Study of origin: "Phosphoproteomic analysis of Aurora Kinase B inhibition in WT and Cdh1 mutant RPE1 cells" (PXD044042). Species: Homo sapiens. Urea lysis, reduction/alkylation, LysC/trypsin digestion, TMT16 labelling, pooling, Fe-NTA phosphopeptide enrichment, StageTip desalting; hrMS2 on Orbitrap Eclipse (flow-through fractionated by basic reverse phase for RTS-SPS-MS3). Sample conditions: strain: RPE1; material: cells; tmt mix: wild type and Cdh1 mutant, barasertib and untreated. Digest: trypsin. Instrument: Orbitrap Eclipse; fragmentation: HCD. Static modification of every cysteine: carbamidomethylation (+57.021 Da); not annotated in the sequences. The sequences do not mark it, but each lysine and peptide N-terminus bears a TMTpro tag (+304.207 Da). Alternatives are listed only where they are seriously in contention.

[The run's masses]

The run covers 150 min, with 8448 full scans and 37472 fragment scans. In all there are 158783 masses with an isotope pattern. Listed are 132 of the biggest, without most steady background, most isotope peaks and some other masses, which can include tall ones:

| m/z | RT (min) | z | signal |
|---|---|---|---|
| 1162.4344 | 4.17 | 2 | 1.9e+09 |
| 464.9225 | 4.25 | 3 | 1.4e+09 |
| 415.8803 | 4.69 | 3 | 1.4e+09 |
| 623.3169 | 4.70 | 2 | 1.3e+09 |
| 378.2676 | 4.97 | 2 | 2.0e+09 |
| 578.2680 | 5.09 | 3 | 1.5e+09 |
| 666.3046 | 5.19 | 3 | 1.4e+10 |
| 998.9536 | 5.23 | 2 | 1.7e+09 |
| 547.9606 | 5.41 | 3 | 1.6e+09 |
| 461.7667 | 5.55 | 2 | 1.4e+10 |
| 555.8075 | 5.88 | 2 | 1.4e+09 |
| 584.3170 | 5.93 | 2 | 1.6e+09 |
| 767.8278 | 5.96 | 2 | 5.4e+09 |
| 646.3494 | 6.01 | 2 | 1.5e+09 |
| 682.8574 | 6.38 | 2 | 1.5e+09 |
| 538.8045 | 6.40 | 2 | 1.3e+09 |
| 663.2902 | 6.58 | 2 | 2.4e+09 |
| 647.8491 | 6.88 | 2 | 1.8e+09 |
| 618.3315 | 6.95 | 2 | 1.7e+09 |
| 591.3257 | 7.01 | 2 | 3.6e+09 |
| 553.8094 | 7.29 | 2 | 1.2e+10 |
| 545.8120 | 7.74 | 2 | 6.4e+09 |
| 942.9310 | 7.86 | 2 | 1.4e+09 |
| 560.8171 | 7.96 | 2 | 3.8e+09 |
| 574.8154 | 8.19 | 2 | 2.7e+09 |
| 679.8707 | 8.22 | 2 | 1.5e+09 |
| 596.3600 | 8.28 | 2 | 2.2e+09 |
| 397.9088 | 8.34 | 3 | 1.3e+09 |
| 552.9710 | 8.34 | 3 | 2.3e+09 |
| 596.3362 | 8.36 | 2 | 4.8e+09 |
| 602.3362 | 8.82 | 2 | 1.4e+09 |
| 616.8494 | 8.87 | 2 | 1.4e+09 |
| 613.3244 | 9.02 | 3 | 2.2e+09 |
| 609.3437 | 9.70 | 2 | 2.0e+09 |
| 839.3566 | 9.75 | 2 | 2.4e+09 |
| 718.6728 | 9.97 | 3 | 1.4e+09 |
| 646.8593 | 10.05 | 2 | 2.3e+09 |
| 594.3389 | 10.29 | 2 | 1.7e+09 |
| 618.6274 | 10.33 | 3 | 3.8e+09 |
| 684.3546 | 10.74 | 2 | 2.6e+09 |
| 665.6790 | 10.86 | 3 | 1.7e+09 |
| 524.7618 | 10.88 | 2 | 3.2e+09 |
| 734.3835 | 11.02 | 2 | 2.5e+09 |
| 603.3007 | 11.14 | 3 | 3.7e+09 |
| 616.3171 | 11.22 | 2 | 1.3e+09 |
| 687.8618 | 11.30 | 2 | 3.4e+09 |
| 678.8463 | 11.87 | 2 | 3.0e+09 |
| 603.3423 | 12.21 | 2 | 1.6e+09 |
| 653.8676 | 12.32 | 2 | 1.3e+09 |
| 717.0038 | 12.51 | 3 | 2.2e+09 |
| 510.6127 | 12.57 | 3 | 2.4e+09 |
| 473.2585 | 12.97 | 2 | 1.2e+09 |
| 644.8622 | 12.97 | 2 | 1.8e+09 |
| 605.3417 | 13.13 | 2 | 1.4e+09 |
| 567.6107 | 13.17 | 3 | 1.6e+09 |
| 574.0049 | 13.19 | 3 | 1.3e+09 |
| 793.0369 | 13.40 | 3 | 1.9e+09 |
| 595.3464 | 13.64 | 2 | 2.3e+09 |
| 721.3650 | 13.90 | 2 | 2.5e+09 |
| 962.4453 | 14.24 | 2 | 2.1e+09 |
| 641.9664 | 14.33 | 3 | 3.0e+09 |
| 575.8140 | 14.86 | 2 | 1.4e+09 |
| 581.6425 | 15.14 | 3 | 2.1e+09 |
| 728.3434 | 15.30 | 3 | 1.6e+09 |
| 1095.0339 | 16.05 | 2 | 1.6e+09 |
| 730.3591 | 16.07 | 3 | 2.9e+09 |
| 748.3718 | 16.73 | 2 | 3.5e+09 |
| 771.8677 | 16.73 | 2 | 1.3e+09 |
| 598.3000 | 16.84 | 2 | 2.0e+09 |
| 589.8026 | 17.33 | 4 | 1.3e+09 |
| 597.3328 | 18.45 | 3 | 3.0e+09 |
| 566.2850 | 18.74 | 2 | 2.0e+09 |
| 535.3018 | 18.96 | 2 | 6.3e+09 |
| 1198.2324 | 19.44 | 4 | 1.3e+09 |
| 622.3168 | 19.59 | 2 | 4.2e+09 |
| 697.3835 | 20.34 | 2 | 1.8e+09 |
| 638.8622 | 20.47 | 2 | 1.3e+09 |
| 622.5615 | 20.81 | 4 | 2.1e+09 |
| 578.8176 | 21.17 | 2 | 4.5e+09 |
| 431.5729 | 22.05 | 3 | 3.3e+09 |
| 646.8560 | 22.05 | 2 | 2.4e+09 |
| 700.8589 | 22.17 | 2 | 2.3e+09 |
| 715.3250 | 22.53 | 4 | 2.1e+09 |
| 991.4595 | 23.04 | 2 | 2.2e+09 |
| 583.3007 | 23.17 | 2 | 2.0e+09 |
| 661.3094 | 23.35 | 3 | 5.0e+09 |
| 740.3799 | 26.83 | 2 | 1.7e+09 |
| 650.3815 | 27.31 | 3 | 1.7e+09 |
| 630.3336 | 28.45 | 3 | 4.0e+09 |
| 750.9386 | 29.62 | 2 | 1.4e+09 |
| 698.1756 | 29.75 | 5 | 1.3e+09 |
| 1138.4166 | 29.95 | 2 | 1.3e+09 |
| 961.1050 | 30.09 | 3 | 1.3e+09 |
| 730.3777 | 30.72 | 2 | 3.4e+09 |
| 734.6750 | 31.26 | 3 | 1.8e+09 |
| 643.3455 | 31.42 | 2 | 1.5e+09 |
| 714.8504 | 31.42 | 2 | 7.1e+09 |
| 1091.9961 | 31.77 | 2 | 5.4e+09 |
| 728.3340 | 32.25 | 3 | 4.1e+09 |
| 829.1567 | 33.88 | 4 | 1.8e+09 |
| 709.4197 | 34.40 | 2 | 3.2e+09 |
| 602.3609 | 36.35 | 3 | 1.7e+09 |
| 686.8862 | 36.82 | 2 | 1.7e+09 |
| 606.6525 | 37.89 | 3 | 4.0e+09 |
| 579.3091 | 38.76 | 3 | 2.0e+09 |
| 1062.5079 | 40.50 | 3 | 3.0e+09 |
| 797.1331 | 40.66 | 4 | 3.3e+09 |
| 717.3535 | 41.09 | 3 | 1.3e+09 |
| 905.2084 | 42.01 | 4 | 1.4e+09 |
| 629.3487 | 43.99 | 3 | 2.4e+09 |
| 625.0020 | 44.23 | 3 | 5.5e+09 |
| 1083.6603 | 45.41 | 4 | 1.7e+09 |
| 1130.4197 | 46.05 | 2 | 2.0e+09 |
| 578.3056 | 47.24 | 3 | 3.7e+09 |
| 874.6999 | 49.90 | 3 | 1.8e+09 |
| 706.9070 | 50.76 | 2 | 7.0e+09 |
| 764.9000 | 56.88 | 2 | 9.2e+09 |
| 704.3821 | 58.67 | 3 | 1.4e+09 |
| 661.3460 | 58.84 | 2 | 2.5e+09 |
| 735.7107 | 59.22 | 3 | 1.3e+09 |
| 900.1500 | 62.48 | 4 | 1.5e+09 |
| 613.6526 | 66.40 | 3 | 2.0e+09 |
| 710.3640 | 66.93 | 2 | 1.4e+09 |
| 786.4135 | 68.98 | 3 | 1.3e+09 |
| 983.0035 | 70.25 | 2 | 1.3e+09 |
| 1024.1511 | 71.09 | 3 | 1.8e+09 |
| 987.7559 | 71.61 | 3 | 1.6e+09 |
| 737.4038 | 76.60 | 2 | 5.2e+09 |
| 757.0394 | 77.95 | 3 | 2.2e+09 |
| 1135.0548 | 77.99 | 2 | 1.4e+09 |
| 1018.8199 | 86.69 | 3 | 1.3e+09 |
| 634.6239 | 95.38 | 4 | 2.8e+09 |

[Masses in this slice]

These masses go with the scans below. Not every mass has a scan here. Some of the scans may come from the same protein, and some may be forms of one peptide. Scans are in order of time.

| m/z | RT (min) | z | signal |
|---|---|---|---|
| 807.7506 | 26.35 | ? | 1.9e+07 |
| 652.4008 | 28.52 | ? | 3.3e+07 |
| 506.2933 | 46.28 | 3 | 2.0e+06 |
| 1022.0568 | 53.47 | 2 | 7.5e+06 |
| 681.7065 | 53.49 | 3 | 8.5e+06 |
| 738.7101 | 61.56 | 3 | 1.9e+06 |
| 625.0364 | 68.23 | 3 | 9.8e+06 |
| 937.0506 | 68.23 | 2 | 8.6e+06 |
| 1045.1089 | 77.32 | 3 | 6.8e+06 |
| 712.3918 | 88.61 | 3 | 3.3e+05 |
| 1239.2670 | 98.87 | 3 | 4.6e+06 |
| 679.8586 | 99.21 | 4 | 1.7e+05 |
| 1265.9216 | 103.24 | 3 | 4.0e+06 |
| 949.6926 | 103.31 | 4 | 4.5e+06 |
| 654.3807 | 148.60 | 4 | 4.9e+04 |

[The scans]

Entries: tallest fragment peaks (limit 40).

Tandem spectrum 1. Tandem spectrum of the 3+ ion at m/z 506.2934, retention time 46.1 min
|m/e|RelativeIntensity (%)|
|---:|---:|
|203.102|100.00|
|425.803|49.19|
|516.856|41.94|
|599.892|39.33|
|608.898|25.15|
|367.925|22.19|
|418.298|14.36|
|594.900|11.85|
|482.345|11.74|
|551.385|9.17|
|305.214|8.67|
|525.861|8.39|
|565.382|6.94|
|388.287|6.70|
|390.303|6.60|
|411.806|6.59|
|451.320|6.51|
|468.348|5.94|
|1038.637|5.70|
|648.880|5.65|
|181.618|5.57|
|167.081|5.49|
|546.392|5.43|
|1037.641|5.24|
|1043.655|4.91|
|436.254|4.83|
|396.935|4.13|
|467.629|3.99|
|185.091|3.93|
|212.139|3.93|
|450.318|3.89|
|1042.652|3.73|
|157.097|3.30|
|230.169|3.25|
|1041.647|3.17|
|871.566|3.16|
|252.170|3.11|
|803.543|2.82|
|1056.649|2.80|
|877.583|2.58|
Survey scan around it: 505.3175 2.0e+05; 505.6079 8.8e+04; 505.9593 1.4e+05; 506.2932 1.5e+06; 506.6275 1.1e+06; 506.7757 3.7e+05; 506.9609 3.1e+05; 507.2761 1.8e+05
Top hit: LKLS[Phospho]PSPS
Chance of being right: 0.98
Fragment ions:
* 203.102 = y2 +PS
* 418.298 = b1 +L
* 425.803 = b2++ +K
* 482.345 = b3++ +L
* 185.091 = y2-H2O
* 516.856 = b4-H3PO4++
* 565.382 = b5-H3PO4++
* 608.898 = b6-H3PO4++
* 648.880 = b6-H2O++
* 390.303 = a1
* 546.392 = int KL
* 305.214 = whole tag

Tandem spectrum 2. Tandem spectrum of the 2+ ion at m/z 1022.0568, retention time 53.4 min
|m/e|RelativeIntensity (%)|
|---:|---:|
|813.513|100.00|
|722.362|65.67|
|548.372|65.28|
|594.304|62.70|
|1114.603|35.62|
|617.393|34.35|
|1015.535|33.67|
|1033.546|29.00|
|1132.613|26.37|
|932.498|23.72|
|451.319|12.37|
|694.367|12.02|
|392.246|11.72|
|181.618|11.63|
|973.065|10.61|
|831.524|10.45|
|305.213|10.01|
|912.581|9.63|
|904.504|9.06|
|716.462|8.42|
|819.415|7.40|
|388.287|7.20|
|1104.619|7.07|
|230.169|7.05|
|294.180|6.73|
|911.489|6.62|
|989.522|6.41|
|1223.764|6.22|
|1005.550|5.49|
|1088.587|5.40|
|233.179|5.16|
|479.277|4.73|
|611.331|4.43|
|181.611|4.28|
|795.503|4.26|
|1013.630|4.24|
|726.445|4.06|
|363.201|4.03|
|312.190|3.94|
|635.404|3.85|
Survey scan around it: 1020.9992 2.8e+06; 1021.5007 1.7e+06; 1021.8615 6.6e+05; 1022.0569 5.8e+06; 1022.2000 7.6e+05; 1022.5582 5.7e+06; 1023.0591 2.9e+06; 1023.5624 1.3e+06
Top hit: SSDQPLTVPVS[Phospho]PK
Chance of being right: 0.99
Fragment ions:
* 451.319 = y1 +K
* 548.372 = y2 +P
* 911.489 = y5 +PVS[Phospho]
* 392.246 = b1 +S
* 479.277 = b2 +S
* 594.304 = b3 +D
* 722.362 = b4 +Q
* 819.415 = b5 +P
* 932.498 = b6 +L
* 1033.546 = b7 +T
* 1132.613 = b8 +V
* 617.393 = y3-H3PO4
* 716.462 = y4-H3PO4
* 813.513 = y5-H3PO4
* 912.581 = y6-H3PO4
* 1013.630 = y7-H3PO4
* 1223.764 = y9-H3PO4
* 1015.535 = b7-H2O
* 1114.603 = b8-H2O
* 694.367 = a4
* 904.504 = a6
* 1005.550 = a7
* 1104.619 = a8
* 973.065 = parent-H3PO4++
* 294.180 = int PLT-H2O
* 312.190 = int PLT
* 305.213 = whole tag

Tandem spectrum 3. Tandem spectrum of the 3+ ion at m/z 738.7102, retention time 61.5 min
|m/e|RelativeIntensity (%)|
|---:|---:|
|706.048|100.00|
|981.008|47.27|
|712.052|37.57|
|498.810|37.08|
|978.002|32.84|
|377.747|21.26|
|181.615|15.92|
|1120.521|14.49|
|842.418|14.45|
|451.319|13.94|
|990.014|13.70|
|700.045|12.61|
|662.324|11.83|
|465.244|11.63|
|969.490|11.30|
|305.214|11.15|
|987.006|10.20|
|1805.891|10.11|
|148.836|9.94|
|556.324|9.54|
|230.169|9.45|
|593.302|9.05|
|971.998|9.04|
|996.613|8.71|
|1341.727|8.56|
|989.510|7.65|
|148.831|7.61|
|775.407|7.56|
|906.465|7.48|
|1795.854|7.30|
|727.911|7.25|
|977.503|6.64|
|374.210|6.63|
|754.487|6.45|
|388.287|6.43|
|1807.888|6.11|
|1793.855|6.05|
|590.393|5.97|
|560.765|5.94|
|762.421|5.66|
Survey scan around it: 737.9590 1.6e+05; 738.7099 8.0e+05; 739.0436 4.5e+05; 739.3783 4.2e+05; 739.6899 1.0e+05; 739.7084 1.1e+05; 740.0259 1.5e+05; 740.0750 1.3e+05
Top hit: CQS[Phospho]LTEDLEFRK
Chance of being right: 0.99
Fragment ions:
* 451.319 = y1 +K
* 754.487 = y3 +FR
* 377.747 = y3++
* 996.613 = y5 +LE
* 498.810 = y5++
* 556.324 = y6++ +D
* 1341.727 = y8 +TE
* 727.911 = y9++ +L
* 465.244 = b1 +C
* 593.302 = b2 +Q
* 590.393 = y2-NH3
* 762.421 = y10-H3PO4++
* 662.324 = b3-H3PO4
* 775.407 = b4-H3PO4
* 1120.521 = b7-H3PO4
* 706.048 = parent-H3PO4+++
* 305.214 = whole tag

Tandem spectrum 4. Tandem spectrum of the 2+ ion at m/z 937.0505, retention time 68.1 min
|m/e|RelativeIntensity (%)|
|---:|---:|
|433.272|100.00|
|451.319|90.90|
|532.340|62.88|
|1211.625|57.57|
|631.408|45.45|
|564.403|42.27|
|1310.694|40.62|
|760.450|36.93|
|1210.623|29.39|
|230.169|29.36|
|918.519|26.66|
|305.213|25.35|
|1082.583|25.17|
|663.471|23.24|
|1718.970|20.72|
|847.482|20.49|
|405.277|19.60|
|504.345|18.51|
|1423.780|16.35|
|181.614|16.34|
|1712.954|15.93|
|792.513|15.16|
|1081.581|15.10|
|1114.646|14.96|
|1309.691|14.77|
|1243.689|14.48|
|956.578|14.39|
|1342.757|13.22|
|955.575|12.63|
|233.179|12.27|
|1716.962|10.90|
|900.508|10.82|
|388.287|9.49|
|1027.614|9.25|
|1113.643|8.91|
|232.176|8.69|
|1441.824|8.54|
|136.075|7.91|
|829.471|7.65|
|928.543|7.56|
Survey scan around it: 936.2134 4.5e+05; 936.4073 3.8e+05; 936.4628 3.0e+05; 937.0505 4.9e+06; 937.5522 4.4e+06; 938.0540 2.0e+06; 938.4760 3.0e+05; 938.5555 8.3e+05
Top hit: QVVESAYEVIK
Chance of being right: 0.99
Fragment ions:
* 451.319 = y1 +K
* 564.403 = y2 +I
* 663.471 = y3 +V
* 792.513 = y4 +E
* 955.575 = y5 +Y
* 1113.643 = y7 +SA
* 433.272 = b1 +Q
* 532.340 = b2 +V
* 631.408 = b3 +V
* 760.450 = b4 +E
* 847.482 = b5 +S
* 918.519 = b6 +A
* 1081.581 = b7 +Y
* 1210.623 = b8 +E
* 1309.691 = b9 +V
* 829.471 = b5-H2O
* 900.508 = b6-H2O
* 405.277 = a1
* 504.345 = a2
* 136.075 = Y immonium
* 305.213 = whole tag
* 956.578 = y5 iso1

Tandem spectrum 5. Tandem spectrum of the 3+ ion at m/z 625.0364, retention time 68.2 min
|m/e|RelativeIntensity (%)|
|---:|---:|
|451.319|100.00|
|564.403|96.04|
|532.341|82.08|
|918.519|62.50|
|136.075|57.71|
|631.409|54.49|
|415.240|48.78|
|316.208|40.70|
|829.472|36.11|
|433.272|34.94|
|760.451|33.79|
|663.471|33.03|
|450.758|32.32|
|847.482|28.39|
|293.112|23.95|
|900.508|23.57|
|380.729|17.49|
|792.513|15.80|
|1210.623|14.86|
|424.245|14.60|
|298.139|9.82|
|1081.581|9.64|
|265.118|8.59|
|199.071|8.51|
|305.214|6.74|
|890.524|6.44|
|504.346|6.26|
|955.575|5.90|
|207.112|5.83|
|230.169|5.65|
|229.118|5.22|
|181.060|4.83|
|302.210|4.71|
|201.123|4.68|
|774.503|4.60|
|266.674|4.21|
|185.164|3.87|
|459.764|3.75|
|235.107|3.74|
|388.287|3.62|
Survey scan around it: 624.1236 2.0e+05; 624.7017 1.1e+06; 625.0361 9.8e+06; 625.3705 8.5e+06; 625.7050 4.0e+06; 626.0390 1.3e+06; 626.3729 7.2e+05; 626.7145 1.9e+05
Same neutral mass as scan 4, at another charge and at about the same time. The peaks in common include scan 4's b6, b7, b8, y1, y2, y3, y4 and y5.
Top hit: QVVESAYEVIK
Chance of being right: 0.99
Fragment ions:
* 451.319 = y1 +K
* 564.403 = y2 +I
* 663.471 = y3 +V
* 792.513 = y4 +E
* 955.575 = y5 +Y
* 433.272 = b1 +Q
* 532.341 = b2 +V
* 631.409 = b3 +V
* 760.451 = b4 +E
* 847.482 = b5 +S
* 918.519 = b6 +A
* 1081.581 = b7 +Y
* 1210.623 = b8 +E
* 774.503 = y4-H2O
* 829.472 = b5-H2O
* 900.508 = b6-H2O
* 504.346 = a2
* 890.524 = a6
* 201.123 = int VE-CO
* 207.112 = int AY-CO
* 229.118 = int VE
* 235.107 = int AY
* 265.118 = int YE-CO
* 293.112 = int YE
* 136.075 = Y immonium
* 305.214 = whole tag

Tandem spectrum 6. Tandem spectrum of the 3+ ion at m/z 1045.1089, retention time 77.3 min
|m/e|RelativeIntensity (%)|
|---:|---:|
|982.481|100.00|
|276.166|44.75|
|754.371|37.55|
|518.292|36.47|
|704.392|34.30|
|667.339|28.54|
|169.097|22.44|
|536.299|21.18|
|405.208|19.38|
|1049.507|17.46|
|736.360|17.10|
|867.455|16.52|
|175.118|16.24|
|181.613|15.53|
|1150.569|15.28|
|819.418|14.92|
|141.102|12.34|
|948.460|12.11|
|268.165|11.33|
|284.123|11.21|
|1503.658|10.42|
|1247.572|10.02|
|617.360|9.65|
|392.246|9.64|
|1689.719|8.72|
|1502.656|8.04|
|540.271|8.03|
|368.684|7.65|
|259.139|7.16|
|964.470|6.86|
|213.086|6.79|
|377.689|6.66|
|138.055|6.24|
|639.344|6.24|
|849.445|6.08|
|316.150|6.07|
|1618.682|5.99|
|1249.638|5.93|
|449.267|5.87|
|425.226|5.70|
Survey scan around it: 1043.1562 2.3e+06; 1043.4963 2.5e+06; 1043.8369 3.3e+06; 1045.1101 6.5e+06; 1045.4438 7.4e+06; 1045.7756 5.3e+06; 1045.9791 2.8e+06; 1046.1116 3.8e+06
Top hit: SGSMSLDPAVADGS[Phospho]ES[Phospho]ETEDSVLETR
Chance of being right: 0.98
Fragment ions:
* 175.118 = y1 +R
* 276.166 = y2 +T
* 405.208 = y3 +E
* 518.292 = y4 +L
* 617.360 = y5 +V
* 704.392 = y6 +S
* 819.418 = y7 +D
* 948.460 = y8 +E
* 1049.507 = y9 +T
* 392.246 = b1 +S
* 449.267 = b2 +G
* 536.299 = b3 +S
* 667.339 = b4 +M
* 754.371 = b5 +S
* 867.455 = b6 +L
* 982.481 = b7 +D
* 1150.569 = b9 +PA
* 1249.638 = b10 +V
* 259.139 = y2-NH3
* 1247.572 = y11-H3PO4
* 736.360 = b5-H2O
* 849.445 = b6-H2O
* 964.470 = b7-H2O
* 639.344 = a4
* 141.102 = int PA-CO
* 169.097 = int PA
* 213.086 = int DP
* 268.165 = int PAV
* 284.123 = int DPA
* 316.150 = int SLD

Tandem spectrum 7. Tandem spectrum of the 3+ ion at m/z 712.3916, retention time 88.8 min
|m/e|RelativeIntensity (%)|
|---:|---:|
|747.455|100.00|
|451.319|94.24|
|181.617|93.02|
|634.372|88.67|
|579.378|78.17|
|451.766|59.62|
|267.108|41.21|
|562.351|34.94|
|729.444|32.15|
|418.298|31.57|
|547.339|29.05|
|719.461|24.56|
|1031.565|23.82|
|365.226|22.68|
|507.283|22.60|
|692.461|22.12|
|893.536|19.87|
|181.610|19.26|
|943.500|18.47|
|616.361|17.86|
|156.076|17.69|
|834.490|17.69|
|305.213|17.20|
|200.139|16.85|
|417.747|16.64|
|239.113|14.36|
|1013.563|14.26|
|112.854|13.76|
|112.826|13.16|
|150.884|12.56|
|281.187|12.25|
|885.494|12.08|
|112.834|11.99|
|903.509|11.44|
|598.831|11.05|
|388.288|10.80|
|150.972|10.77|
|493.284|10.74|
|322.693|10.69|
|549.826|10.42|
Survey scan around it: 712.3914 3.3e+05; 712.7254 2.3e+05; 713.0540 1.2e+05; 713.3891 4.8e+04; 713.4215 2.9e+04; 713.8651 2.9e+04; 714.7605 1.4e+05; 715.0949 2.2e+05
Top hit: IESLSS[Phospho]QLSNLQK
Chance of being right: 0.95
Fragment ions:
* 451.319 = y1 +K
* 579.378 = y2 +Q
* 692.461 = y3 +L
* 893.536 = y5 +SN
* 418.298 = b1 +I
* 547.339 = b2 +E
* 634.372 = b3 +S
* 747.455 = b4 +L
* 834.490 = b5 +S
* 562.351 = y2-NH3
* 616.361 = b3-H2O
* 729.444 = b4-H2O
* 903.509 = b6-H3PO4
* 1031.565 = b7-H3PO4
* 719.461 = a4
* 305.213 = whole tag

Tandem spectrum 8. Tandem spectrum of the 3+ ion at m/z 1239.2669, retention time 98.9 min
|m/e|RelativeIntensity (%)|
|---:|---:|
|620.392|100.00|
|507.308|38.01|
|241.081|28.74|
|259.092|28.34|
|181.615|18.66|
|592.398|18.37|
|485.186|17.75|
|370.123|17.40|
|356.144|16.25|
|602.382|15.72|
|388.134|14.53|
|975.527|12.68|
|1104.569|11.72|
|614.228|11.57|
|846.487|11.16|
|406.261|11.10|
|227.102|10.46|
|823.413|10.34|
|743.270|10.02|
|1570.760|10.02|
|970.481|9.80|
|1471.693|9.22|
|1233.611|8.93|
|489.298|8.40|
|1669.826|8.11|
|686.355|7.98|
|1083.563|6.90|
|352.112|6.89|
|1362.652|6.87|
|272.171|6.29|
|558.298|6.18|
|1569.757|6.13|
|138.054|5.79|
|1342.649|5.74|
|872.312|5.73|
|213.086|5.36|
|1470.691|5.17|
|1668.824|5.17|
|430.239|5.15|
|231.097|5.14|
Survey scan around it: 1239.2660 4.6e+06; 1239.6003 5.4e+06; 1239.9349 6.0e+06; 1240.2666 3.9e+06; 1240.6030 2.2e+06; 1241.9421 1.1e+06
Top hit: TTIPEEEEEEEEAAGVVVEEELFHQQGTPR
Chance of being right: 0.99
Fragment ions:
* 272.171 = y2 +PR
* 430.239 = y4 +GT
* 558.298 = y5 +Q
* 686.355 = y6 +Q
* 823.413 = y7 +H
* 970.481 = y8 +F
* 1083.563 = y9 +L
* 1470.691 = y12 +EEE
* 1569.757 = y13 +V
* 1668.824 = y14 +V
* 406.261 = b1 +T
* 507.308 = b2 +T
* 620.392 = b3 +I
* 846.487 = b5 +PE
* 975.527 = b6 +E
* 1104.569 = b7 +E
* 1233.611 = b8 +E
* 1362.652 = b9 +E
* 489.298 = b2-H2O
* 602.382 = b3-H2O
* 592.398 = a3
* 227.102 = int PE
* 231.097 = int EE-CO
* 241.081 = int EE-H2O
* 259.092 = int EE
* 356.144 = int PEE
* 370.123 = int EEE-H2O
* 388.134 = int EEE
* 485.186 = int PEEE
* 614.228 = int PEEEE
* 743.270 = int PEEEEE
* 1471.693 = y12 iso1
* 1570.760 = y13 iso1
* 1669.826 = y14 iso1

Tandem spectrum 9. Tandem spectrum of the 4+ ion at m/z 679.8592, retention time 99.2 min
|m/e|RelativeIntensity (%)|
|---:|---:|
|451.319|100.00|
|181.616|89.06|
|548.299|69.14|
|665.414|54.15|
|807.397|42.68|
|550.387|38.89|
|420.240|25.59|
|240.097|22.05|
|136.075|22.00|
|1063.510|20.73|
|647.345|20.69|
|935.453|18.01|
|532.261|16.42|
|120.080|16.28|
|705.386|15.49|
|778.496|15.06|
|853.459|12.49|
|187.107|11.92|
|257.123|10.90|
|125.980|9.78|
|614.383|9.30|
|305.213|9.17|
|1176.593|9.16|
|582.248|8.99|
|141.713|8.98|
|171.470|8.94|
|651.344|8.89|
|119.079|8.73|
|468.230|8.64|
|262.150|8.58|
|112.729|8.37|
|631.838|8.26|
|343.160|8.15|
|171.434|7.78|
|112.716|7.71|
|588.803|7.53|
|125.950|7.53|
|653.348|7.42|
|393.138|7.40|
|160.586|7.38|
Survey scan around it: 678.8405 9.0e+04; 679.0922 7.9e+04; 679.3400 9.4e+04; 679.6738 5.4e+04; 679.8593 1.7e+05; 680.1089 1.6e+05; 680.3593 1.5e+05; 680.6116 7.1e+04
Top hit: DQMQQQLNDYEQLLDVK
Chance of being right: 0.99
Fragment ions:
* 451.319 = y1 +K
* 550.387 = y2 +V
* 665.414 = y3 +D
* 778.496 = y4 +L
* 420.240 = b1 +D
* 548.299 = b2 +Q
* 807.397 = b4 +MQ
* 935.453 = b5 +Q
* 1063.510 = b6 +Q
* 1176.593 = b7 +L
* 651.344 = a3
* 257.123 = int QQ
* 343.160 = int LND
* 393.138 = int NDY
* 136.075 = Y immonium
* 305.213 = whole tag

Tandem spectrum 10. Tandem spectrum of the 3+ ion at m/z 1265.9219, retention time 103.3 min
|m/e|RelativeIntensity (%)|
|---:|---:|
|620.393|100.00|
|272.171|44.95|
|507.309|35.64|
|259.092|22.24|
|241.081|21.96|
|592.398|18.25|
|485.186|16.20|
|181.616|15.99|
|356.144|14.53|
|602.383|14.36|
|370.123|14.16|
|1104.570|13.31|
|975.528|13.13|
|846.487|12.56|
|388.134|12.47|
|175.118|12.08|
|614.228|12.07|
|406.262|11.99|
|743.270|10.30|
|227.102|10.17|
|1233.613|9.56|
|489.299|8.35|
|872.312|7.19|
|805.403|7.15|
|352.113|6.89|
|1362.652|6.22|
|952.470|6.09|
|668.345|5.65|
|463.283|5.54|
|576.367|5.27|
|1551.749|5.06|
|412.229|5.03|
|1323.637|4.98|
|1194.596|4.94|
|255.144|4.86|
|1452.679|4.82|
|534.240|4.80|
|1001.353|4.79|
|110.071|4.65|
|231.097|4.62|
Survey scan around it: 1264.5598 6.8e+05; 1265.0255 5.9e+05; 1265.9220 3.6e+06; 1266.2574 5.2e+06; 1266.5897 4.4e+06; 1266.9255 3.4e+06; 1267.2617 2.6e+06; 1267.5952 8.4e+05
Relative to scan 8, the neutral mass is about 79.97 Da heavier. The peaks in common include that scan's b2, b3, b5, b6, b7, b8, b9 and y2.
Top hit: TTIPEEEEEEEEAAGVVVEEELFHQQGT[Phospho]PR
Chance of being right: 0.99
Fragment ions:
* 175.118 = y1 +R
* 272.171 = y2 +P
* 406.262 = b1 +T
* 507.309 = b2 +T
* 620.393 = b3 +I
* 846.487 = b5 +PE
* 975.528 = b6 +E
* 1104.570 = b7 +E
* 1233.613 = b8 +E
* 1362.652 = b9 +E
* 255.144 = y2-NH3
* 412.229 = y4-H3PO4
* 668.345 = y6-H3PO4
* 805.403 = y7-H3PO4
* 952.470 = y8-H3PO4
* 1194.596 = y10-H3PO4
* 1323.637 = y11-H3PO4
* 1452.679 = y12-H3PO4
* 1551.749 = y13-H3PO4
* 489.299 = b2-H2O
* 602.383 = b3-H2O
* 592.398 = a3
* 227.102 = int PE
* 231.097 = int EE-CO
* 241.081 = int EE-H2O
* 259.092 = int EE
* 356.144 = int PEE
* 370.123 = int EEE-H2O
* 388.134 = int EEE
* 485.186 = int PEEE
* 614.228 = int PEEEE
* 743.270 = int PEEEEE
* 110.071 = H immonium

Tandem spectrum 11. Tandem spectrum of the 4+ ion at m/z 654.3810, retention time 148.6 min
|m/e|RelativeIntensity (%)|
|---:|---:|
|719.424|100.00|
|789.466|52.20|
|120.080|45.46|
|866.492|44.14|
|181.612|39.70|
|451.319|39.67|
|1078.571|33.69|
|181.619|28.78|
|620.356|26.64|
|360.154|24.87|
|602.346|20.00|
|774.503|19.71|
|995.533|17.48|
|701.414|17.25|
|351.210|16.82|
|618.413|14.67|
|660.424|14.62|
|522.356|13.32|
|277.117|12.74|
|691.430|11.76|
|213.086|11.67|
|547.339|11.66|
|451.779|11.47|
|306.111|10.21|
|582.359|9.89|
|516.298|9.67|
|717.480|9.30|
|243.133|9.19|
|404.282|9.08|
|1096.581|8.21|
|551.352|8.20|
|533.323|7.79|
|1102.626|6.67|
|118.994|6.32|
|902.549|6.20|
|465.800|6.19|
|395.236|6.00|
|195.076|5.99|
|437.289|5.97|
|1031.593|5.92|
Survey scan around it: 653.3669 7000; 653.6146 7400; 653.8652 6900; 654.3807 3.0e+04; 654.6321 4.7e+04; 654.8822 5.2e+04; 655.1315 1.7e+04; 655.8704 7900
Top hit: ITVVGVGAVGM[Oxidation]ACAISILMK
Chance of being right: 0.90
Fragment ions:
* 451.319 = y1 +K
* 582.359 = y2 +M
* 620.356 = y8++
* 618.413 = b3 +ITV
* 717.480 = b4 +V
* 774.503 = b5 +G

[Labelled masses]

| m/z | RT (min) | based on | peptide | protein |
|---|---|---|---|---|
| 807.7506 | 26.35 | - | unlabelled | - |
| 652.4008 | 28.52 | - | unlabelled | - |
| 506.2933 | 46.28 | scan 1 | LKLS[Phospho]PSPS | LMNB1 (or a close relative) |
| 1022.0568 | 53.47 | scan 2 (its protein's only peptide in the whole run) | SSDQPLTVPVS[Phospho]PK | TPX2 (rests on one peptide) |
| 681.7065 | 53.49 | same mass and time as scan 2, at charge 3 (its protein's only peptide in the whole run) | SSDQPLTVPVS[Phospho]PK | TPX2 (rests on one peptide) |
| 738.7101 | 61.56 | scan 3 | CQS[Phospho]LTEDLEFRK | LMNB1 |
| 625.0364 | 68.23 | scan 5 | QVVESAYEVIK | LDHA |
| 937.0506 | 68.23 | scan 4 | QVVESAYEVIK | LDHA |
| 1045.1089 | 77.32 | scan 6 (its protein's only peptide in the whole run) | SGSMSLDPAVADGS[Phospho]ES[Phospho]ETEDSVLETR | EVI5 (rests on one peptide) |
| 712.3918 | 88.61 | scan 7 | IESLSS[Phospho]QLSNLQK | LMNB1 |
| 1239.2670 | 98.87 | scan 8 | TTIPEEEEEEEEAAGVVVEEELFHQQGTPR | LMNB1 |
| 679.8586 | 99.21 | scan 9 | DQMQQQLNDYEQLLDVK | LMNB1 |
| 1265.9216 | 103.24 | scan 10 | TTIPEEEEEEEEAAGVVVEEELFHQQGT[Phospho]PR | LMNB1 |
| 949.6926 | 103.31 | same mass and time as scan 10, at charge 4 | TTIPEEEEEEEEAAGVVVEEELFHQQGT[Phospho]PR | LMNB1 |
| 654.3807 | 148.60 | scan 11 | ITVVGVGAVGM[Oxidation]ACAISILMK | LDHA |

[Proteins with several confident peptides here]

- Scans 1, 3, 7, 8, 9 and 10: 5 peptides of Lamin-B1 (LMNB1, P20700). These scans cover residues 198-209, 300-312, 351-367, 388-395 and 548-577 of its 586 residues. 1 of the peptides could also come from a close relative.
- Scans 4, 5 and 11: 2 peptides of L-lactate dehydrogenase A chain (LDHA, P00338). These scans cover residues 23-42 and 233-243 of its 332 residues.